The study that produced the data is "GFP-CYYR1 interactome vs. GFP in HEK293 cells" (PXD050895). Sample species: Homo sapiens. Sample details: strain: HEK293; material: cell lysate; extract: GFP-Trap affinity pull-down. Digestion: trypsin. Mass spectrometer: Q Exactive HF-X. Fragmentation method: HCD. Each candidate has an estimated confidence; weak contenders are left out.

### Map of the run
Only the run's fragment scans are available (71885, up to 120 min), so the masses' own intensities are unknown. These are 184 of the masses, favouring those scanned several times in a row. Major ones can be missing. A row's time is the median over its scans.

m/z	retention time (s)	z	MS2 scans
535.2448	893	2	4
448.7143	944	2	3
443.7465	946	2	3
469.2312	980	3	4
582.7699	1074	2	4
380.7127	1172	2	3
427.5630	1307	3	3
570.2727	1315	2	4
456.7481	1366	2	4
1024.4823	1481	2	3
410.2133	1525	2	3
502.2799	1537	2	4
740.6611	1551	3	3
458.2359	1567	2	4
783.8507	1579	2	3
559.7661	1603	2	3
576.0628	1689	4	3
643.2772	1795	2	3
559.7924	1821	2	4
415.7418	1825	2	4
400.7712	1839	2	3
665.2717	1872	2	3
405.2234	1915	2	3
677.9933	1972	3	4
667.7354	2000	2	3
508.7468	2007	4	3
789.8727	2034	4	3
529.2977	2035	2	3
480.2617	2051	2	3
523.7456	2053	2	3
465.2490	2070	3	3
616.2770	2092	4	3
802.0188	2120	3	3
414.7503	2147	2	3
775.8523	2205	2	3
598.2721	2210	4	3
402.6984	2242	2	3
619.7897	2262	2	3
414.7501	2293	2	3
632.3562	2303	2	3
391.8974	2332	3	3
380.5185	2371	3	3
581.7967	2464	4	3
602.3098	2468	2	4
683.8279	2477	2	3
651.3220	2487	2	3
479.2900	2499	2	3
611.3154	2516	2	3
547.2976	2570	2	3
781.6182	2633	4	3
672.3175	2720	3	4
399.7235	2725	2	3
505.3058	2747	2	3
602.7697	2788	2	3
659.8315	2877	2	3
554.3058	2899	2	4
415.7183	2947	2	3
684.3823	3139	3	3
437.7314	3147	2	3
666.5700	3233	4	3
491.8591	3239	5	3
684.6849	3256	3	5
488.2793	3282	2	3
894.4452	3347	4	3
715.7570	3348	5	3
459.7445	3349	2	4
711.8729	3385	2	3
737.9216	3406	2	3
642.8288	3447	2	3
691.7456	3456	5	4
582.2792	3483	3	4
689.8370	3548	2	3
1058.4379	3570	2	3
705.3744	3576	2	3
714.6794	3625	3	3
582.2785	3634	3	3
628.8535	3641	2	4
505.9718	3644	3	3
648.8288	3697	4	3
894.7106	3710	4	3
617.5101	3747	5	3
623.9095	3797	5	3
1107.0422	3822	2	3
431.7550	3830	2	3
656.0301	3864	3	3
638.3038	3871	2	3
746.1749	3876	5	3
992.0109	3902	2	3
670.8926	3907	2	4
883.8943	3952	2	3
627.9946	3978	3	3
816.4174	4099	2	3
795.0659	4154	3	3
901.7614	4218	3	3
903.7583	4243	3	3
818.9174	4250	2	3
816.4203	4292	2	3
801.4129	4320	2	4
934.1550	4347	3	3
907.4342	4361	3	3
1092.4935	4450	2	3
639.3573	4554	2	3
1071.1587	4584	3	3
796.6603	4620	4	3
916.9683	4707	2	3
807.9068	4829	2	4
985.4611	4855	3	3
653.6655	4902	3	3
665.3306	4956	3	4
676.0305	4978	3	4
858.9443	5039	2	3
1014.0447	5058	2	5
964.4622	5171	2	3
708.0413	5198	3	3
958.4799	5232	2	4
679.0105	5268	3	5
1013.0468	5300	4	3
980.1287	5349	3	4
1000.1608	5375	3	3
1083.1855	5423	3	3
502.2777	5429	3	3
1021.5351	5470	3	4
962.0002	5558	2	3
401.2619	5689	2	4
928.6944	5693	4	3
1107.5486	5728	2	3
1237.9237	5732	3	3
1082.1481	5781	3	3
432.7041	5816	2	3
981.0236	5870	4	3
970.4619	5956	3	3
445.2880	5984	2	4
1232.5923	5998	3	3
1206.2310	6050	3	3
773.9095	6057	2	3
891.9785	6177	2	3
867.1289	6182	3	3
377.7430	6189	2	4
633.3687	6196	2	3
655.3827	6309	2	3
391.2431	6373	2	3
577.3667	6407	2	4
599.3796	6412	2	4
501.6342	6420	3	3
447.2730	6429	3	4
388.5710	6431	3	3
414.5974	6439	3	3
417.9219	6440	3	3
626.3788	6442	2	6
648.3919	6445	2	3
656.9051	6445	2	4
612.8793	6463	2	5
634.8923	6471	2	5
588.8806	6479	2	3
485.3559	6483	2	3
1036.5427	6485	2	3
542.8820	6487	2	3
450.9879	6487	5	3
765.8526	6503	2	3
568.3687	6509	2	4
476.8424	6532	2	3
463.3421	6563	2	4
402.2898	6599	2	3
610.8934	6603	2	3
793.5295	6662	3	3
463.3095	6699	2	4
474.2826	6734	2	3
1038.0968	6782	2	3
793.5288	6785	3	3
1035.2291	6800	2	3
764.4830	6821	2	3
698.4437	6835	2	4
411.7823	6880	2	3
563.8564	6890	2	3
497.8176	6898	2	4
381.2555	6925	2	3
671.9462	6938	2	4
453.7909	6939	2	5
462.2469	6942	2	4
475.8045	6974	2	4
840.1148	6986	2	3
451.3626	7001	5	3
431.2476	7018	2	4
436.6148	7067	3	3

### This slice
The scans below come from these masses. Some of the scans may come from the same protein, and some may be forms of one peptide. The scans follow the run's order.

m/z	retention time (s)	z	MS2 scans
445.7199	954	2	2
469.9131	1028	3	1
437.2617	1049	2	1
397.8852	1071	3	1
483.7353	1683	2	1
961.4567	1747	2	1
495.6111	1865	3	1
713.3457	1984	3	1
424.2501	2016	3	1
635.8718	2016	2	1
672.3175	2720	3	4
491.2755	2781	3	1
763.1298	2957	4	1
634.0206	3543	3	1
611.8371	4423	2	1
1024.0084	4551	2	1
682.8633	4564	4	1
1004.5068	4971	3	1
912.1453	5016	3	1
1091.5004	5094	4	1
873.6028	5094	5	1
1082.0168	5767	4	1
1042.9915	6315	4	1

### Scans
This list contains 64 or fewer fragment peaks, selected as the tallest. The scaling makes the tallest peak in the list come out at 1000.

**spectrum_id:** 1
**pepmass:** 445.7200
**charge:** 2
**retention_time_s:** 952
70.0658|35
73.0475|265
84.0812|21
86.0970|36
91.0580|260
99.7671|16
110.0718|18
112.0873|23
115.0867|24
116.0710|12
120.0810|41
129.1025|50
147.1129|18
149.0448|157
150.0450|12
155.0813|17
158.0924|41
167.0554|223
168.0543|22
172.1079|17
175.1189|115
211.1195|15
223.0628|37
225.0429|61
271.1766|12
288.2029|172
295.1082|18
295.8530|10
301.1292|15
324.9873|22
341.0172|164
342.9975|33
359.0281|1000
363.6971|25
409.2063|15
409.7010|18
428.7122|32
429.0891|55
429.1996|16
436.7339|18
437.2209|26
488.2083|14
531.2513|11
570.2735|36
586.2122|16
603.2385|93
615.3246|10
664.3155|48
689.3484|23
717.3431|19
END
Match: RSEDDLR 0.50; or SERDDLR 0.35
Protein: Desmoplakin (DSP, P15924), if the peptide is right
Fragment assignments, assuming the first:
86.0970: immonium L/I
112.0873: immonium R-NH3
158.0924: y1-NH3
175.1189: y1
271.1766: y2-NH3
288.2029: y2
488.2083: b4
586.2122: b5-NH3
603.2385: b5

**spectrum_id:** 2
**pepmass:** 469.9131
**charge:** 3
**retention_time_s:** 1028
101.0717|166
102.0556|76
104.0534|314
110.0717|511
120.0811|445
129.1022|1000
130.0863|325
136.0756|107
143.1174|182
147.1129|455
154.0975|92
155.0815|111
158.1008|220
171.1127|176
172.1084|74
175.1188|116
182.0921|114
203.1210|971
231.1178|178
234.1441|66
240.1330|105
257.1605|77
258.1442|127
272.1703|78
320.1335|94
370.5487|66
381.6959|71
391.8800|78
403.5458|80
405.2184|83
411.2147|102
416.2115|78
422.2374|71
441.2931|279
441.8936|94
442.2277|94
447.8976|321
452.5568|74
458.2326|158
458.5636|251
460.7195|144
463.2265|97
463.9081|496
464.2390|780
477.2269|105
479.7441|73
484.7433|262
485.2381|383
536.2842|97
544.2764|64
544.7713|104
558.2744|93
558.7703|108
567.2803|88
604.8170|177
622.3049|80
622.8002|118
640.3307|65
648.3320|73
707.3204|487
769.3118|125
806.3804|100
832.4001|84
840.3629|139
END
Match: QAHLRNEHFQK 0.99
Protein: Desmoplakin (DSP, P15924)
Fragment assignments:
101.0717: a1
102.0556: immonium E
110.0717: immonium H
120.0811: immonium F
129.1022: y1-H2O
130.0863: y1-NH3
147.1129: y1
172.1084: a2
182.0921: b2-H2O
257.1605: y2-H2O
258.1442: y2-NH3
320.1335: b3-NH3
403.5458: y9(3+)
416.2115: b7-H2O(2+)
422.2374: y3
463.9081: parent-H2O(3+)
464.2390: parent-NH3(3+)
479.7441: y7(2+)
484.7433: b8-H2O(2+)
485.2381: b8-NH3(2+)
536.2842: y8(2+)
558.2744: b9-H2O(2+)
558.7703: b9-NH3(2+)
567.2803: b9(2+)
604.8170: y9(2+)
622.3049: b10-H2O(2+)
622.8002: b10-NH3(2+)
640.3307: y10(2+)
832.4001: b7-NH3

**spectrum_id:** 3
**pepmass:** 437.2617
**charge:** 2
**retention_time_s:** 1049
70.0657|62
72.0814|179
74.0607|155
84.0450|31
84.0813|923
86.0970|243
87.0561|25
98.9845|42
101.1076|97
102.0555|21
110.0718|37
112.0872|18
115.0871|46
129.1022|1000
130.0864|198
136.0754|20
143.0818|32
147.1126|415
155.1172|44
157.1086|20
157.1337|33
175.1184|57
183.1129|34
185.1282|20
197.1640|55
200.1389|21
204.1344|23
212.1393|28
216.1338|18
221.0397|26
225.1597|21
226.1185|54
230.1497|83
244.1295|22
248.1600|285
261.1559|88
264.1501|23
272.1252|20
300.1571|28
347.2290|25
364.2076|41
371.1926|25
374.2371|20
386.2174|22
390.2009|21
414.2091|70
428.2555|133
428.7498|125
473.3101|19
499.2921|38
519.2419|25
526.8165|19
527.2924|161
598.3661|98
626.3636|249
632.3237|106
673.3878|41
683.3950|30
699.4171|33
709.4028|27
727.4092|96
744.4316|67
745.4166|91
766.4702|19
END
Match: RQELVTK 0.50
Protein: Dolichyl-diphosphooligosaccharide--protein glycosyltransferase subunit 1 (RPN1, P04843), if the peptide is right
Fragment assignments:
72.0814: immonium V
74.0607: immonium T
84.0450: immonium E-H2O
84.0813: immonium K-NH3
86.0970: immonium L/I
101.1076: immonium K
102.0555: immonium E
112.0872: immonium R-NH3
129.1022: y1-H2O
130.0864: y1-NH3
147.1126: y1
230.1497: y2-H2O
248.1600: y2
264.1501: b4(2+)
347.2290: y3
364.2076: b6(2+)
371.1926: QEL internal
386.2174: a3
414.2091: b3
428.2555: parent-H2O(2+)
428.7498: parent-NH3(2+)
527.2924: b4
598.3661: a5
626.3636: b5
699.4171: a6
709.4028: b6-H2O
727.4092: b6

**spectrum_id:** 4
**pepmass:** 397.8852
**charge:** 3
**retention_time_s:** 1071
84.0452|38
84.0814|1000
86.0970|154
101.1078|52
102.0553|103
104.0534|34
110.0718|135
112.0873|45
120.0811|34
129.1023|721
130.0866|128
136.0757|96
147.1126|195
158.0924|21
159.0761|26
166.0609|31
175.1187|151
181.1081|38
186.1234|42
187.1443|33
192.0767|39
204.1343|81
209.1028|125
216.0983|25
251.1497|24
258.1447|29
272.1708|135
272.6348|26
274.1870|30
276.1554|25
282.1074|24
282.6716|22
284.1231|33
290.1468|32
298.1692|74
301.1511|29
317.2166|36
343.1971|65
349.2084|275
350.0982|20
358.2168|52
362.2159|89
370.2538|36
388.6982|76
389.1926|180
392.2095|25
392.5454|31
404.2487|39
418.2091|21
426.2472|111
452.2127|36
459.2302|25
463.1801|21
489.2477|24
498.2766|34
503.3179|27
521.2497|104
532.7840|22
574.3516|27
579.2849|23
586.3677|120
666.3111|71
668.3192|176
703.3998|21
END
Match: KMSAAEAVKEK 0.90
Protein: Desmoplakin (DSP, P15924)
Fragment assignments:
84.0452: immonium E-H2O
84.0814: immonium K-NH3
101.1078: a1
102.0553: immonium E
104.0534: immonium M
129.1023: y1-H2O
130.0866: y1-NH3
147.1126: y1
258.1447: y2-H2O
276.1554: y2
343.1971: y6-H2O(2+)
392.2095: parent-NH3(3+)
392.5454: parent-NH3(3+) 13C
404.2487: y3
418.2091: b4
489.2477: b5
503.3179: y4
574.3516: y5
703.3998: y6

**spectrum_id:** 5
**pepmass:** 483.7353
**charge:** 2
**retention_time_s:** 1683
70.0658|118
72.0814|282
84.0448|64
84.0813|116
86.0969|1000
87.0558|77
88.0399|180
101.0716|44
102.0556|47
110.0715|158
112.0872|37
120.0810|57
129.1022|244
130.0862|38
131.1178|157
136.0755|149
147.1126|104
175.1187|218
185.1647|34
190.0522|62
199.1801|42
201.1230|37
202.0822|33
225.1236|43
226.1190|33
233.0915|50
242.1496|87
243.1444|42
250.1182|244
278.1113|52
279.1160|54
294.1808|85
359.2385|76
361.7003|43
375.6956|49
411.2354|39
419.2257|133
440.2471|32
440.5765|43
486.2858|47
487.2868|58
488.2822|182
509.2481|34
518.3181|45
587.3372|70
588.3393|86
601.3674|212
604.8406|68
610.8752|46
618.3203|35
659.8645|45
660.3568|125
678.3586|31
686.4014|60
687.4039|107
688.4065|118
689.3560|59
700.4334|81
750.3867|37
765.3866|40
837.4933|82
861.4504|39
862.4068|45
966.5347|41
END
Match: NSSNFIER 0.90
Protein: Zinc finger MYM-type protein 2 (ZMYM2, Q9UBW7)
Fragment assignments:
84.0448: immonium E-H2O
86.0969: immonium L/I
87.0558: a1
102.0556: immonium E
112.0872: immonium R-NH3
120.0810: immonium F
175.1187: y1
202.0822: b2
660.3568: y5-H2O
678.3586: y5
765.3866: y6
Probably co-isolated: LQNKEHVIEALR (3+, m/z 483.94): b2 242.1496, y3 359.2385, y4 488.2822, y5 601.3674, y6 700.4334, b6 750.3867, y7 837.4933, y8 966.5347

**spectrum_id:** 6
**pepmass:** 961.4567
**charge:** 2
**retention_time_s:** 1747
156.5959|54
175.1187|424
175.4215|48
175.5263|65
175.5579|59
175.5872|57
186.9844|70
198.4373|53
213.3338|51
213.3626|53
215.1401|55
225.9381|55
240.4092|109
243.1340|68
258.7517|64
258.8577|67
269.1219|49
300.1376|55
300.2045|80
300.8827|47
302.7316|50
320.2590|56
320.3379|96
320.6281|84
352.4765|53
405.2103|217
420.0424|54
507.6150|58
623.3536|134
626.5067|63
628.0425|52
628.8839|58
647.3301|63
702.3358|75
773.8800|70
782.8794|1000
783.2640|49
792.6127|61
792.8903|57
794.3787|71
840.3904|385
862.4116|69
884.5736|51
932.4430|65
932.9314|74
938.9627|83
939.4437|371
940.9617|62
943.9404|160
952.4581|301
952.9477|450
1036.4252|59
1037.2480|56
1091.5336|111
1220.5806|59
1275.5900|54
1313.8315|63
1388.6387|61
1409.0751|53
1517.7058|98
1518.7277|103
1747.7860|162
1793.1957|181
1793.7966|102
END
Match: LEDSTRETQSQLETER 0.99
Protein: Desmoplakin (DSP, P15924)
Fragment assignments:
175.1187: y1
215.1401: a2
243.1340: b2
405.2103: y3
647.3301: y5
702.3358: b6
773.8800: y13-H2O(2+)
782.8794: y13(2+)
840.3904: y14(2+)
862.4116: y7
932.4430: b8
952.4581: parent-H2O(2+)
952.9477: parent-NH3(2+)
1091.5336: y9
1220.5806: y10
1275.5900: b11
1388.6387: b12
1517.7058: b13
1747.7860: b15

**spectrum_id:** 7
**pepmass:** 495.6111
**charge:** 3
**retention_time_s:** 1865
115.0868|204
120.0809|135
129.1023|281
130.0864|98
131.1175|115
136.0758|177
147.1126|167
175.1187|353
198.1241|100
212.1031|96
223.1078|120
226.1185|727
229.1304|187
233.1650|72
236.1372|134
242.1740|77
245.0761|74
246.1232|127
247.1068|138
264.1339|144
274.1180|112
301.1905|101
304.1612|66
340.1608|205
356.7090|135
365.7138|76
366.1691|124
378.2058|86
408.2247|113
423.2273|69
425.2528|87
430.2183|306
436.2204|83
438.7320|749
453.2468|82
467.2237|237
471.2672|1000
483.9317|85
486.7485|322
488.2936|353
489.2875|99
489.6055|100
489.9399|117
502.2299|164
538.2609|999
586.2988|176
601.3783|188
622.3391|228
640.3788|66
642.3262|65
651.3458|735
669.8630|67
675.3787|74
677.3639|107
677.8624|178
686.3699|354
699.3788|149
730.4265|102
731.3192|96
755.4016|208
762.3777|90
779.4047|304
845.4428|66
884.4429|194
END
Match: LQRLEDELNRAK 0.99
Protein: Desmoplakin (DSP, P15924)
Fragment assignments:
129.1023: y1-H2O
130.0864: y1-NH3
147.1126: y1
236.1372: y4-NH3(2+)
301.1905: y5(2+)
356.7090: y6-H2O(2+)
365.7138: y6(2+)
378.2058: b6(2+)
423.2273: y7(2+)
471.2672: y4-NH3
488.2936: y4
489.6055: parent-H2O(3+)
489.9399: parent-NH3(3+)
601.3783: y5
622.3391: y10(2+)
640.3788: b5
669.8630: b11(2+)
677.3639: y11-H2O(2+)
677.8624: y11-NH3(2+)
686.3699: y11(2+)
730.4265: y6
755.4016: b6
845.4428: y7
884.4429: b7
Probably co-isolated: GGPQIAYER (2+, m/z 495.75): y1 175.1187, b3 212.1031, y2 304.1612, b4 340.1608, b5 453.2468, y3 467.2237, y4 538.2609, y5 651.3458, y6 779.4047

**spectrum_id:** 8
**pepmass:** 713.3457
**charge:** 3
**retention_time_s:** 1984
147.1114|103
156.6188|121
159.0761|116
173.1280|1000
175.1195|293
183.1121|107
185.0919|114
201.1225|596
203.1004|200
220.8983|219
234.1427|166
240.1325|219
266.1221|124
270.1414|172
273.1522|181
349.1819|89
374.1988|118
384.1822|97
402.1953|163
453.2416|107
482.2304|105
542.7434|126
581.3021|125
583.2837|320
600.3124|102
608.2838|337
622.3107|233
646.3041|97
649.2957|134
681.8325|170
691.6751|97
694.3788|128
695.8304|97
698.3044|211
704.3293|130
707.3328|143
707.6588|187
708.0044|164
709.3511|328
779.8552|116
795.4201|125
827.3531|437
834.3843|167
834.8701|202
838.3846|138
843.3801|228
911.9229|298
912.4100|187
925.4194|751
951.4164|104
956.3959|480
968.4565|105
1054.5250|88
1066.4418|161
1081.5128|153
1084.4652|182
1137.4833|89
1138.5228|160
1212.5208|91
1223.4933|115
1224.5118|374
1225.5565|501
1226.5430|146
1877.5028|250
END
Match: TTIHQLTMQKEEDTSGYR 0.99
Protein: Desmoplakin (DSP, P15924)
Fragment assignments:
175.1195: y1
185.0919: b2-H2O
203.1004: b2
453.2416: b4
482.2304: y4
542.7434: y9(2+)
581.3021: b5
583.2837: y5
694.3788: b6
698.3044: y6
707.3328: parent-H2O(3+)
707.6588: parent-NH3(3+)
795.4201: b7
827.3531: y7
834.3843: y14-H2O(2+)
834.8701: y14-NH3(2+)
843.3801: y14(2+)
911.9229: y15(2+)
956.3959: y8
968.4565: y16(2+)
1054.5250: b9
1084.4652: y9
1212.5208: y10

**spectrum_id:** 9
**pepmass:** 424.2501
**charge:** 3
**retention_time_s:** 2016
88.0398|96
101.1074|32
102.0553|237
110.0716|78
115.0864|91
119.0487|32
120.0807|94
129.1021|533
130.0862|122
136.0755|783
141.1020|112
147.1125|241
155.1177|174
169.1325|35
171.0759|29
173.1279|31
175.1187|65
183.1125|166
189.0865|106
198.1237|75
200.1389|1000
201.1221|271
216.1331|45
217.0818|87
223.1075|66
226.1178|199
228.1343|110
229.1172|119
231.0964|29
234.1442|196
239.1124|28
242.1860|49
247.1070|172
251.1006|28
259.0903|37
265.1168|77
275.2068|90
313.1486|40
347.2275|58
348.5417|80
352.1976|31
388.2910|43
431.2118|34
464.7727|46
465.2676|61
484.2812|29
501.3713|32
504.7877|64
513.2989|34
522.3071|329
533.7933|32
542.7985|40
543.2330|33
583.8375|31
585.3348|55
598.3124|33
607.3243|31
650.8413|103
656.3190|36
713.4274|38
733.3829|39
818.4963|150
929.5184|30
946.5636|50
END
Match: NIPQSTEILKK 0.99
Protein: Proteasome assembly chaperone 1 (PSMG1, O95456)
Fragment assignments:
101.1074: immonium K
102.0553: immonium E
129.1021: y1-H2O
130.0862: y1-NH3
147.1125: y1
200.1389: a2
228.1343: b2
275.2068: y2
313.1486: PQS internal
348.5417: y9(3+)
388.2910: y3
431.2118: STEI internal
464.7727: y8-H2O(2+)
465.2676: y8-NH3(2+)
501.3713: y4
513.2989: y9-H2O(2+)
522.3071: y9(2+)
656.3190: PQSTEI internal
818.4963: y7
946.5636: y8

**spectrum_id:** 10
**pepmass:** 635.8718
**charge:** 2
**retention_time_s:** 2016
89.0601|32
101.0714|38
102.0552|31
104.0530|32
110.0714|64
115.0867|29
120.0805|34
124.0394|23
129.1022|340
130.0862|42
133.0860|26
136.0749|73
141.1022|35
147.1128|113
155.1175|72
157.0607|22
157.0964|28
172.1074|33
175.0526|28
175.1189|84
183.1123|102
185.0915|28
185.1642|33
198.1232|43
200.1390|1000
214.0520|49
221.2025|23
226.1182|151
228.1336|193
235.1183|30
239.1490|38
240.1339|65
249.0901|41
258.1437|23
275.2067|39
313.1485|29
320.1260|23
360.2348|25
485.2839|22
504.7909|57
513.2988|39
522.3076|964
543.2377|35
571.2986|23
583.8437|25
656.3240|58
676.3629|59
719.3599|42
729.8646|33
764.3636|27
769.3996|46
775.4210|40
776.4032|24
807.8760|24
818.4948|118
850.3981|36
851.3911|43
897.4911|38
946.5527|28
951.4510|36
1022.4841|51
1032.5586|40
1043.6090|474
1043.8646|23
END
Same neutral mass as scan 9, at another charge and at about the same time. The peaks in common include scan 9's b2, y1, y2, y7, y8 and y9(2+).
Match: NIPQSTEILKK 0.99
Protein: Proteasome assembly chaperone 1 (PSMG1, O95456)
Fragment assignments:
101.0714: immonium Q
102.0552: immonium E
129.1022: y1-H2O
130.0862: y1-NH3
147.1128: y1
198.1232: PQ-CO internal
200.1390: a2
226.1182: PQ internal
228.1336: b2
275.2067: y2
313.1485: PQS internal
513.2988: y9-H2O(2+)
522.3076: y9(2+)
543.2377: PQSTE internal
656.3240: PQSTEI internal
818.4948: y7
946.5527: y8
1043.6090: y9

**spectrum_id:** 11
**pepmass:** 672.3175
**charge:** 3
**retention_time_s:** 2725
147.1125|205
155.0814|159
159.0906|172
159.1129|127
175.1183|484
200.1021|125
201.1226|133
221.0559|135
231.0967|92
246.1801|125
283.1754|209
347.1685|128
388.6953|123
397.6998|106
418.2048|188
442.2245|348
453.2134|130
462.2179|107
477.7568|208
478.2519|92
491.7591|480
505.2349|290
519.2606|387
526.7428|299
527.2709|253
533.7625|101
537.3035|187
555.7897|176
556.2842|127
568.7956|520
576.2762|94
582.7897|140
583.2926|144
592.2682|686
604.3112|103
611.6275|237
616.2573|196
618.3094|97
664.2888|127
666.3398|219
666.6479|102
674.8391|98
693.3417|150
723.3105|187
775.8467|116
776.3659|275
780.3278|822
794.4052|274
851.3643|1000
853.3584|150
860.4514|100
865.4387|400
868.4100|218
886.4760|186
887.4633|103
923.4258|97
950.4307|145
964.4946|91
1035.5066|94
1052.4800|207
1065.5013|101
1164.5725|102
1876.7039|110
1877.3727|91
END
Match: none found

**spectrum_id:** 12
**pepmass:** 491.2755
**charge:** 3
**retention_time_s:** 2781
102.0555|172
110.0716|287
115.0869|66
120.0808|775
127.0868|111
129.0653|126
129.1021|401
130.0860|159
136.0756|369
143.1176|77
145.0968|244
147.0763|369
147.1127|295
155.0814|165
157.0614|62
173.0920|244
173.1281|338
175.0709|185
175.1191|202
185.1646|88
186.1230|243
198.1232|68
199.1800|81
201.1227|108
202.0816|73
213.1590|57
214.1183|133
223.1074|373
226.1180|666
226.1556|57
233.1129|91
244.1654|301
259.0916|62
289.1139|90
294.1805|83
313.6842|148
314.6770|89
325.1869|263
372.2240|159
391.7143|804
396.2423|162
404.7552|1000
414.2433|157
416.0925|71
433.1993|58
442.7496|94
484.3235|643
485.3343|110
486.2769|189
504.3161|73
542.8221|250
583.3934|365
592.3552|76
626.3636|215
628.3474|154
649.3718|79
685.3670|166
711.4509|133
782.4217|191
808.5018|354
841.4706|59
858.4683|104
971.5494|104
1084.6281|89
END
Match: SSNVLLDERLTPK 0.99
Protein: Interleukin-1 receptor-associated kinase 1 (IRAK1, P51617)
Fragment assignments:
102.0555: immonium E
129.1021: y1-H2O
130.0860: y1-NH3
147.0763: a2
147.1127: y1
157.0614: b2-H2O
175.0709: b2
226.1556: y2-H2O
244.1654: y2
289.1139: b3
372.2240: y6(2+)
486.2769: y8(2+)
542.8221: y9(2+)
592.3552: y10(2+)
649.3718: y11(2+)
858.4683: y7
971.5494: y8
1084.6281: y9

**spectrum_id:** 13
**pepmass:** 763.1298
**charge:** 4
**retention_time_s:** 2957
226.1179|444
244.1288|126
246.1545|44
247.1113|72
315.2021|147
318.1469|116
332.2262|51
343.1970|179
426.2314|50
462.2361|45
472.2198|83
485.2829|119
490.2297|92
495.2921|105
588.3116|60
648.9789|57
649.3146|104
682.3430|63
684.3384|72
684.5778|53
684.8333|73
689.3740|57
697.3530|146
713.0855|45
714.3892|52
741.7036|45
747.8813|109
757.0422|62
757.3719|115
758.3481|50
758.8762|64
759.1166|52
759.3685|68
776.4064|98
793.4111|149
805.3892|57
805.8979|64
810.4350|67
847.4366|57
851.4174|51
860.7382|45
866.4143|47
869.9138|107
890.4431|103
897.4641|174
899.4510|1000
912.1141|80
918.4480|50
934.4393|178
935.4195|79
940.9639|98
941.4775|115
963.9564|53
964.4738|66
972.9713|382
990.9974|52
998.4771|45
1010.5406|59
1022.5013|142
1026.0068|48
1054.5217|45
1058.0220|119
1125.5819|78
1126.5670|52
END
Match: TTIHQLTMQKEEDTSGYRAQIDNLTR 0.90
Protein: Desmoplakin (DSP, P15924)
Fragment assignments:
697.3530: y12(2+)
747.8813: y13(2+)
805.3892: y14(2+)
805.8979: y14(2+) 13C
866.4143: y22(3+)
869.9138: y15(2+)
934.4393: y16(2+)
998.4771: y17(2+)
1054.5217: b9

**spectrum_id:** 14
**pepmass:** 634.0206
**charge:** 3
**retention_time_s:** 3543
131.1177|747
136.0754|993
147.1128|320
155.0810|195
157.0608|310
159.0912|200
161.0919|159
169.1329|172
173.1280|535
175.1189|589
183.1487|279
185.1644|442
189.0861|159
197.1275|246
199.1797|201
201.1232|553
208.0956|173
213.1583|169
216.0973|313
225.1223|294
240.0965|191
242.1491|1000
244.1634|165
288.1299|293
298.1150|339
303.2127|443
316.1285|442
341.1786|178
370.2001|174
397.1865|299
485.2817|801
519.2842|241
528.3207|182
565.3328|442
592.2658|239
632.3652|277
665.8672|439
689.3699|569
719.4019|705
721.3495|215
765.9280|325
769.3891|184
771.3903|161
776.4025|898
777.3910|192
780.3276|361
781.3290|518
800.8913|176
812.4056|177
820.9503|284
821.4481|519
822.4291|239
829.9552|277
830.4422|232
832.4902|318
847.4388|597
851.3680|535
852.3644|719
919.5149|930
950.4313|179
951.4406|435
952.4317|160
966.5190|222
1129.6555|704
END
Match: IQQSLSNPLSISLTDRK 0.99
Protein: Outer kinetochore KNL1 complex subunit KNL1 (KNL1, Q8NG31)
Fragment assignments:
147.1128: y1
225.1223: b2-NH3
242.1491: b2
303.2127: y2
519.2842: y4
565.3328: y10(2+)
632.3652: y5
665.8672: y12(2+)
719.4019: y6
765.9280: y14(2+)
771.3903: b7
820.9503: y15-H2O(2+)
821.4481: y15-NH3(2+)
829.9552: y15(2+)
832.4902: y7
919.5149: y8
1129.6555: y10

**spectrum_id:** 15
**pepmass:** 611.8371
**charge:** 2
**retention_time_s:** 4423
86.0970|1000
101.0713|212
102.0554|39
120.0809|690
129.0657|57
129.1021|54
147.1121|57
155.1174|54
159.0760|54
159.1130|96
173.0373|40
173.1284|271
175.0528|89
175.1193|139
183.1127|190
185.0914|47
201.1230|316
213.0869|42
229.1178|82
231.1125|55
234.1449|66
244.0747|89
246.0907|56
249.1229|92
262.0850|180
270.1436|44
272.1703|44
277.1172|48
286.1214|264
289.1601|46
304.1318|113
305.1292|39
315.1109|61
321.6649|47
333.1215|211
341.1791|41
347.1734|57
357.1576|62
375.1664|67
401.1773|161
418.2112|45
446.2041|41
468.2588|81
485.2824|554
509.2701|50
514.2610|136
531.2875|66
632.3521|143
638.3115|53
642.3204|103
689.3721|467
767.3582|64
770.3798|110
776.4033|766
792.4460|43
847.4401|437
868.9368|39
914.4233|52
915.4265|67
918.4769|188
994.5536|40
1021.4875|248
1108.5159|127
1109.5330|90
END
Match: IDTTSFLANLK 0.90
Protein: Outer kinetochore KNL1 complex subunit KNL1 (KNL1, Q8NG31)
Fragment assignments:
86.0970: immonium L/I
120.0809: immonium F
129.1021: y1-H2O
147.1121: y1
201.1230: a2
229.1178: b2
792.4460: y7
994.5536: y9

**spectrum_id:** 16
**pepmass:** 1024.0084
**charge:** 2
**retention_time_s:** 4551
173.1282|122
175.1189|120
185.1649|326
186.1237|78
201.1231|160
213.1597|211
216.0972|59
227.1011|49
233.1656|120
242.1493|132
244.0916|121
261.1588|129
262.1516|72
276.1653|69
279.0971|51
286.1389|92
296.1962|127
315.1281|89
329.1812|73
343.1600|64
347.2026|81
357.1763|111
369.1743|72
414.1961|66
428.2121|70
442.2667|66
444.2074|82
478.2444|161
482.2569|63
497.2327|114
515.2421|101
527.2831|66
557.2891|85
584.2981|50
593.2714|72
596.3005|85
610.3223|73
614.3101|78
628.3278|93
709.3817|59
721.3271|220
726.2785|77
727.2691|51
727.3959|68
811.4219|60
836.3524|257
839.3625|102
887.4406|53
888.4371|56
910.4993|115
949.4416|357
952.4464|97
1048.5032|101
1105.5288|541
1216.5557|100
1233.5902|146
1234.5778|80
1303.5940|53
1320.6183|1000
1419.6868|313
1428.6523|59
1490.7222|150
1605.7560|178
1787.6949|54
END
Match: LSLQDAVSQGVIDQDMATR 0.99
Protein: Desmoplakin (DSP, P15924)
Fragment assignments:
173.1282: a2
175.1189: y1
185.1649: VI-CO internal
201.1231: b2
213.1597: VI internal
216.0972: SQ internal
242.1493: LQ internal
244.0916: QD internal
276.1653: y2
286.1389: DAV internal
296.1962: b3-H2O
315.1281: QDA internal
329.1812: SLQ internal
347.2026: y3
357.1763: LQD internal
414.1961: QDAV internal
428.2121: LQDA internal
442.2667: b4
444.2074: SLQD internal
478.2444: y4
557.2891: b5
593.2714: y5
610.3223: b6-H2O
628.3278: b6
709.3817: b7-H2O
721.3271: y6
727.3959: b7
836.3524: y7
949.4416: y8
1048.5032: y9
1105.5288: y10
1216.5557: y11-NH3
1233.5902: y11
1303.5940: y12-NH3
1320.6183: y12
1419.6868: y13
1490.7222: y14
1605.7560: y15

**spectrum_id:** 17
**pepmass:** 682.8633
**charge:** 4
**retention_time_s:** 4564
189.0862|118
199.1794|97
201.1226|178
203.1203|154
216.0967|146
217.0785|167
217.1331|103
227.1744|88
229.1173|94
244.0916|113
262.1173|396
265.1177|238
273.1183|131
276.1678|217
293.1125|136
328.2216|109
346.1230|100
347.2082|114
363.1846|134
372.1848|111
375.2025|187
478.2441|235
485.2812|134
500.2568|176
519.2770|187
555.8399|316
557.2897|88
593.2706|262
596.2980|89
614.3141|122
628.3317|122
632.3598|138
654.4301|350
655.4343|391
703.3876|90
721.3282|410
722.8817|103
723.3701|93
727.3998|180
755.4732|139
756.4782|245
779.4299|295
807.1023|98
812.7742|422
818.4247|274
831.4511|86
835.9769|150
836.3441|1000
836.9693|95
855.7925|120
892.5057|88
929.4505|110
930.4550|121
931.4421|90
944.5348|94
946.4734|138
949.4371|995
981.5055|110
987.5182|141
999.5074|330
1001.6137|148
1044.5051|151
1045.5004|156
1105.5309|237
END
Against scan 16, this peptide measures about 681.42 Da heavier. Recurring here: that scan's b2, b5, b6 and b7.
Match: LSLQDAVSQGVIDQDM[Oxidation]ATRLKPAQK 0.60
Protein: Desmoplakin (DSP, P15924), if the peptide is right
Fragment assignments:
201.1226: b2
557.2897: b5
628.3317: b6
727.3998: b7
981.5055: b10-H2O
999.5074: b10
Probably co-isolated: SEELNKDLNPFTPLVGIR (3+, m/z 681.37): b3 346.1230, y6 654.4301, y7 755.4732, b8 929.4505

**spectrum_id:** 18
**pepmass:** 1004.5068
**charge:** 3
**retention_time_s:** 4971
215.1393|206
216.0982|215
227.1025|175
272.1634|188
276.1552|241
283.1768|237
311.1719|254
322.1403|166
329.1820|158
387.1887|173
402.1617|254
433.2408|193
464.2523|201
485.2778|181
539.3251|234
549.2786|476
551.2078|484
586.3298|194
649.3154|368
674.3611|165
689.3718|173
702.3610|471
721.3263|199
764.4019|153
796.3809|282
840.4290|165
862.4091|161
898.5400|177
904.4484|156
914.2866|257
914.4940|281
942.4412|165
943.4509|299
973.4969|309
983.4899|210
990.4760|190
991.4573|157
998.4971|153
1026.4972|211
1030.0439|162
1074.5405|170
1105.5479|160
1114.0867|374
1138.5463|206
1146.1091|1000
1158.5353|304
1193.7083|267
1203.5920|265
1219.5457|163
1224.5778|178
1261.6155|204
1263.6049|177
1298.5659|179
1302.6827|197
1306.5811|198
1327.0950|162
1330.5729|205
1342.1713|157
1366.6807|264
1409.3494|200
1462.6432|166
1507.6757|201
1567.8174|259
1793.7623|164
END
Match: AVTGYNDPETGNIISLFQAM[Oxidation]NKELIEK 0.90
Protein: Desmoplakin (DSP, P15924)
Fragment assignments:
272.1634: b3
276.1552: y2
311.1719: b4-H2O
322.1403: TGY internal
329.1820: b4
402.1617: ETGN internal
721.3263: b7
998.4971: parent-H2O(3+)
1074.5405: y9-NH3
1146.1091: y20(2+)
1203.5920: y21(2+)
1219.5457: b12
1342.1713: y23(2+)
1366.6807: y11

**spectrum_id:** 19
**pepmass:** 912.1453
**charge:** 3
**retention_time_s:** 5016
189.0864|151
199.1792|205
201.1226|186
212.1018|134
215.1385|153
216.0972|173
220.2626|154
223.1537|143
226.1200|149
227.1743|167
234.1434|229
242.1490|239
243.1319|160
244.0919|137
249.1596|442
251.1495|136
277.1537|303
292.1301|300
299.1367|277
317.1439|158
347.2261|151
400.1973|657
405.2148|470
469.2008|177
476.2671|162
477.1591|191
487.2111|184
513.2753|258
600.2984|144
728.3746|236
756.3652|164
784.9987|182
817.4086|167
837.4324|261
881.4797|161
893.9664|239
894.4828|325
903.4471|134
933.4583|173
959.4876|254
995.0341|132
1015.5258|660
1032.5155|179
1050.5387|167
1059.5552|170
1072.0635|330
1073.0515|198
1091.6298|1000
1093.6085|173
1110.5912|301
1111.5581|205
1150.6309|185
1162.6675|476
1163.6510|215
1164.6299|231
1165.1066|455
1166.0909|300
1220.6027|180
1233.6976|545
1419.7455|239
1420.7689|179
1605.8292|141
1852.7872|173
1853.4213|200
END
Match: STQSTLQAGLAADAWAAPIAMQIYKK 0.90
Protein: Interleukin-1 receptor-associated kinase 1 (IRAK1, P51617)
Fragment assignments:
189.0864: b2
242.1490: AGL internal
299.1367: b3-H2O
317.1439: b3
400.1973: AWAA internal
405.2148: QIY internal
487.2111: b5-H2O
600.2984: b6-H2O
817.4086: b8
881.4797: y7
995.0341: y19(2+)
1050.5387: y20-NH3(2+)
1091.6298: y9
1111.5581: b12-H2O
1162.6675: y10
1233.6976: y11
1605.8292: y14

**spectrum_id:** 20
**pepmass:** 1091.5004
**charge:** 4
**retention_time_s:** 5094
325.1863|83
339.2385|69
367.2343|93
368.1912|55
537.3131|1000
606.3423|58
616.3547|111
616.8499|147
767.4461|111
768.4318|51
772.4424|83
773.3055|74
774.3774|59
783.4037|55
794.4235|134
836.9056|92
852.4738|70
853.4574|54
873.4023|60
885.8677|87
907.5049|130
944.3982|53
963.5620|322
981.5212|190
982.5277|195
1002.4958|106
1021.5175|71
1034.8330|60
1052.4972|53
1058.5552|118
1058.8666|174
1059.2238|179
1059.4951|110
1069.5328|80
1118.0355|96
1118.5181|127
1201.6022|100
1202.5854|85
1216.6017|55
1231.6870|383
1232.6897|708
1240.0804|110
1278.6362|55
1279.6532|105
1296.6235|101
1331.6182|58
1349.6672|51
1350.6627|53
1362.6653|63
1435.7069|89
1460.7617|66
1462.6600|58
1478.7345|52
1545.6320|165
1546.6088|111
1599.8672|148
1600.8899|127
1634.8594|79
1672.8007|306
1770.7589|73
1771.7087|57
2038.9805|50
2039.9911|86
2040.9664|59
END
Match: RHPLFSDVDWENLQHQTMPFIPQPDDETDTSYFEAR as its M+1 isotope 0.60
Protein: Serine/threonine-protein kinase greatwall (MASTL, Q96GX5), if the peptide is right
Fragment assignments:
773.3055: y13(2+)
873.4023: y7
885.8677: y15(2+)
1052.4972: b17(2+)
1118.0355: b18(2+)
1240.0804: b20(2+)
1296.6235: b21(2+)
1545.6320: y13
1770.7589: y15

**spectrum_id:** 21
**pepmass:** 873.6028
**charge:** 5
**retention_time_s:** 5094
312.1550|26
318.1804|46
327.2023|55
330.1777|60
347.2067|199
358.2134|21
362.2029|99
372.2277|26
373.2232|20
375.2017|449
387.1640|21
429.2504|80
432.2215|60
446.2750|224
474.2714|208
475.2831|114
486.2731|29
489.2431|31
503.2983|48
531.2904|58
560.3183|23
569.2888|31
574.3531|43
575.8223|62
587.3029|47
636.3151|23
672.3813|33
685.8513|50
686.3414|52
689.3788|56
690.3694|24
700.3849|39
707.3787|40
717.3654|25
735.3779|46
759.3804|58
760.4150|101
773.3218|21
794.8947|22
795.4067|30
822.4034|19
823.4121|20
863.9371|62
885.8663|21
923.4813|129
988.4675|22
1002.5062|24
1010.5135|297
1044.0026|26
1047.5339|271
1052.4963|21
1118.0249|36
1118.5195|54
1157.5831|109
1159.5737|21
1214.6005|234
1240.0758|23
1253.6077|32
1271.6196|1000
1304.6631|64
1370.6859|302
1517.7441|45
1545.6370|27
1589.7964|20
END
Match: unidentified

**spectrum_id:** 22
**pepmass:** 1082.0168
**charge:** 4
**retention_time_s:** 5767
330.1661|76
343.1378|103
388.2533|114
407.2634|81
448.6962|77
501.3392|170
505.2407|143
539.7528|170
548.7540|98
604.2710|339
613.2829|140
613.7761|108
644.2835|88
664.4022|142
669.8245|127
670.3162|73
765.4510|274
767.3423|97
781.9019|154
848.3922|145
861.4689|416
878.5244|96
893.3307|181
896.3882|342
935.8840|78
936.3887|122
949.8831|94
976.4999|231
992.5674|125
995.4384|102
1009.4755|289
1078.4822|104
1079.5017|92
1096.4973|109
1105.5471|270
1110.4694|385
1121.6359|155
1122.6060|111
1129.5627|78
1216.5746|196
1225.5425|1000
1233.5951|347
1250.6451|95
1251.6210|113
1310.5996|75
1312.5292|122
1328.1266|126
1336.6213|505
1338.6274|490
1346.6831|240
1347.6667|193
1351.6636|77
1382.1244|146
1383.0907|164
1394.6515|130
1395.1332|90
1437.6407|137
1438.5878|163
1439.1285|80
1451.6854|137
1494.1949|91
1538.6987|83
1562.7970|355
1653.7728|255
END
Match: RGYFNEELSEILSDPSDDTKGFFDPNTEENLTYLQLK 0.99
Protein: Desmoplakin (DSP, P15924)
Fragment assignments:
330.1661: ELS internal
388.2533: y3
448.6962: b7(2+)
501.3392: y4
505.2407: b8(2+)
539.7528: b9-H2O(2+)
548.7540: b9(2+)
604.2710: b10-H2O(2+)
613.2829: b10(2+)
644.2835: PSDDTK internal
664.4022: y5
669.8245: b11(2+)
765.4510: y6
767.3423: b6
781.9019: y13(2+)
878.5244: y7
896.3882: b7
992.5674: y8
1009.4755: b8
1078.4822: b9-H2O
1096.4973: b9
1121.6359: y9
1129.5627: y19(2+)
1225.5425: b10
1250.6451: y10
1328.1266: y23-NH3(2+)
1336.6213: y23(2+)
1338.6274: b11
1382.1244: b24(2+)
1437.6407: y25(2+)
1494.1949: y26(2+)
1562.7970: y13
1653.7728: b14

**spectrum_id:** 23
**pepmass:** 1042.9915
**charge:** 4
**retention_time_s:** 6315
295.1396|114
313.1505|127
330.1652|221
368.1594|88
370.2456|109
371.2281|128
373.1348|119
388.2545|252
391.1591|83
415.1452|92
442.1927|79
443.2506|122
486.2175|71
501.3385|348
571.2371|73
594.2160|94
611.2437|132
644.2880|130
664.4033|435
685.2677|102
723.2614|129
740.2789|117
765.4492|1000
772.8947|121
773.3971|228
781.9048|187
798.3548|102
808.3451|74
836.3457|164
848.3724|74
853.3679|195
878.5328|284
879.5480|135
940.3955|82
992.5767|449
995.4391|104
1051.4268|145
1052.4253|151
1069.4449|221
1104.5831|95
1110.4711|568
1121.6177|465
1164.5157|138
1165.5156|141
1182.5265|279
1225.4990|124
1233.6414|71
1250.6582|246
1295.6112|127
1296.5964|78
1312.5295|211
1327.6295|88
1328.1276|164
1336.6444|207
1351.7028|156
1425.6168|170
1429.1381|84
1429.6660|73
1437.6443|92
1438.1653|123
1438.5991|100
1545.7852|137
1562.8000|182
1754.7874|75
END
Against scan 22, the neutral mass is about 156.10 Da lighter. Recurring here: scan 22's y6, y7, y8, y9, y10, y13, y13(2+) and y23(2+). Moved by the same mass: that scan's b6 to 611.2437 (b5 here), b7 to 740.2789 (b6 here), b8 to 853.3679 (b7 here), b9 to 940.3955 (b8 here), b10 to 1069.4449 (b9 here).
Match: GYFNEELSEILSDPSDDTKGFFDPNTEENLTYLQLK 0.99
Protein: Desmoplakin (DSP, P15924)
Fragment assignments:
295.1396: PNT-H2O internal
313.1505: PNT internal
330.1652: ELS internal
368.1594: b3
370.2456: y3-H2O
371.2281: y3-NH3
373.1348: NEE internal
388.2545: y3
391.1591: FNE internal
415.1452: DPSD internal
442.1927: PNTE internal
443.2506: LSEI internal
486.2175: NEEL internal
501.3385: y4
571.2371: PNTEE internal
594.2160: b5-NH3
611.2437: b5
644.2880: PSDDTK internal
664.4033: y5
723.2614: b6-NH3
740.2789: b6
765.4492: y6
772.8947: y13-H2O(2+)
773.3971: y13-NH3(2+)
781.9048: y13(2+)
836.3457: b7-NH3
853.3679: b7
878.5328: y7
940.3955: b8
992.5767: y8
1051.4268: b9-H2O
1052.4253: b9-NH3
1069.4449: b9
1104.5831: y9-NH3
1121.6177: y9
1164.5157: b10-H2O
1165.5156: b10-H2O 13C
1182.5265: b10
1233.6414: y10-NH3
1250.6582: y10
1295.6112: b11
1327.6295: y23-H2O(2+)
1328.1276: y23-NH3(2+)
1336.6444: y23(2+)
1351.7028: y11
1545.7852: y13-NH3
1562.8000: y13

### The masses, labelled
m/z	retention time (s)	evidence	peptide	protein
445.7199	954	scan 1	RSEDDLR (uncertain)	DSP, if the peptide is right
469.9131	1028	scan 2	QAHLRNEHFQK	DSP
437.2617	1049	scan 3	RQELVTK (uncertain)	RPN1, if the peptide is right
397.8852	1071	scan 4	KMSAAEAVKEK	DSP
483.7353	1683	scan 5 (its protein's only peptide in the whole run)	NSSNFIER	ZMYM2 (rests on one peptide)
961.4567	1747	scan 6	LEDSTRETQSQLETER	DSP
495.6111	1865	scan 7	LQRLEDELNRAK	DSP
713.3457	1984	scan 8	TTIHQLTMQKEEDTSGYR	DSP
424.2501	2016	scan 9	NIPQSTEILKK	PSMG1
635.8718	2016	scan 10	NIPQSTEILKK	PSMG1
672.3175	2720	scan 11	unlabelled	-
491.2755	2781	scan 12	SSNVLLDERLTPK	IRAK1
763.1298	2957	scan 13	TTIHQLTMQKEEDTSGYRAQIDNLTR	DSP
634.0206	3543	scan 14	IQQSLSNPLSISLTDRK	KNL1
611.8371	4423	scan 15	IDTTSFLANLK	KNL1
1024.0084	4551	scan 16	LSLQDAVSQGVIDQDMATR	DSP
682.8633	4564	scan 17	LSLQDAVSQGVIDQDM[Oxidation]ATRLKPAQK (uncertain)	DSP, if the peptide is right
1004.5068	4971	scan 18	AVTGYNDPETGNIISLFQAM[Oxidation]NKELIEK	DSP
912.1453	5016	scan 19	STQSTLQAGLAADAWAAPIAMQIYKK	IRAK1
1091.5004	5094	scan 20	RHPLFSDVDWENLQHQTMPFIPQPDDETDTSYFEAR as its M+1 isotope (uncertain)	MASTL, if the peptide is right
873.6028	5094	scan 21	unlabelled	-
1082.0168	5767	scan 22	RGYFNEELSEILSDPSDDTKGFFDPNTEENLTYLQLK	DSP
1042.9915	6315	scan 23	GYFNEELSEILSDPSDDTKGFFDPNTEENLTYLQLK	DSP

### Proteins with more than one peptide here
- Scans 2, 4, 6, 7, 8, 13, 16, 18, 22 and 23: 10 peptides of Desmoplakin (DSP, P15924). These scans cover residues 1375-1400, 1677-1687, 1829-1840, 1917-1932, 2335-2361, 2394-2430, 2669-2687 and 2706-2716 of its 2871 residues. Scans 1 and 17 may belong here too.
- Scans 12 and 19: 2 peptides of Interleukin-1 receptor-associated kinase 1 (IRAK1, P51617). These scans cover residues 343-355 and 451-476 of its 712 residues.
- Scans 14 and 15: 2 peptides of Outer kinetochore KNL1 complex subunit KNL1 (KNL1, Q8NG31). These scans cover residues 203-213 and 573-589 of its 2342 residues.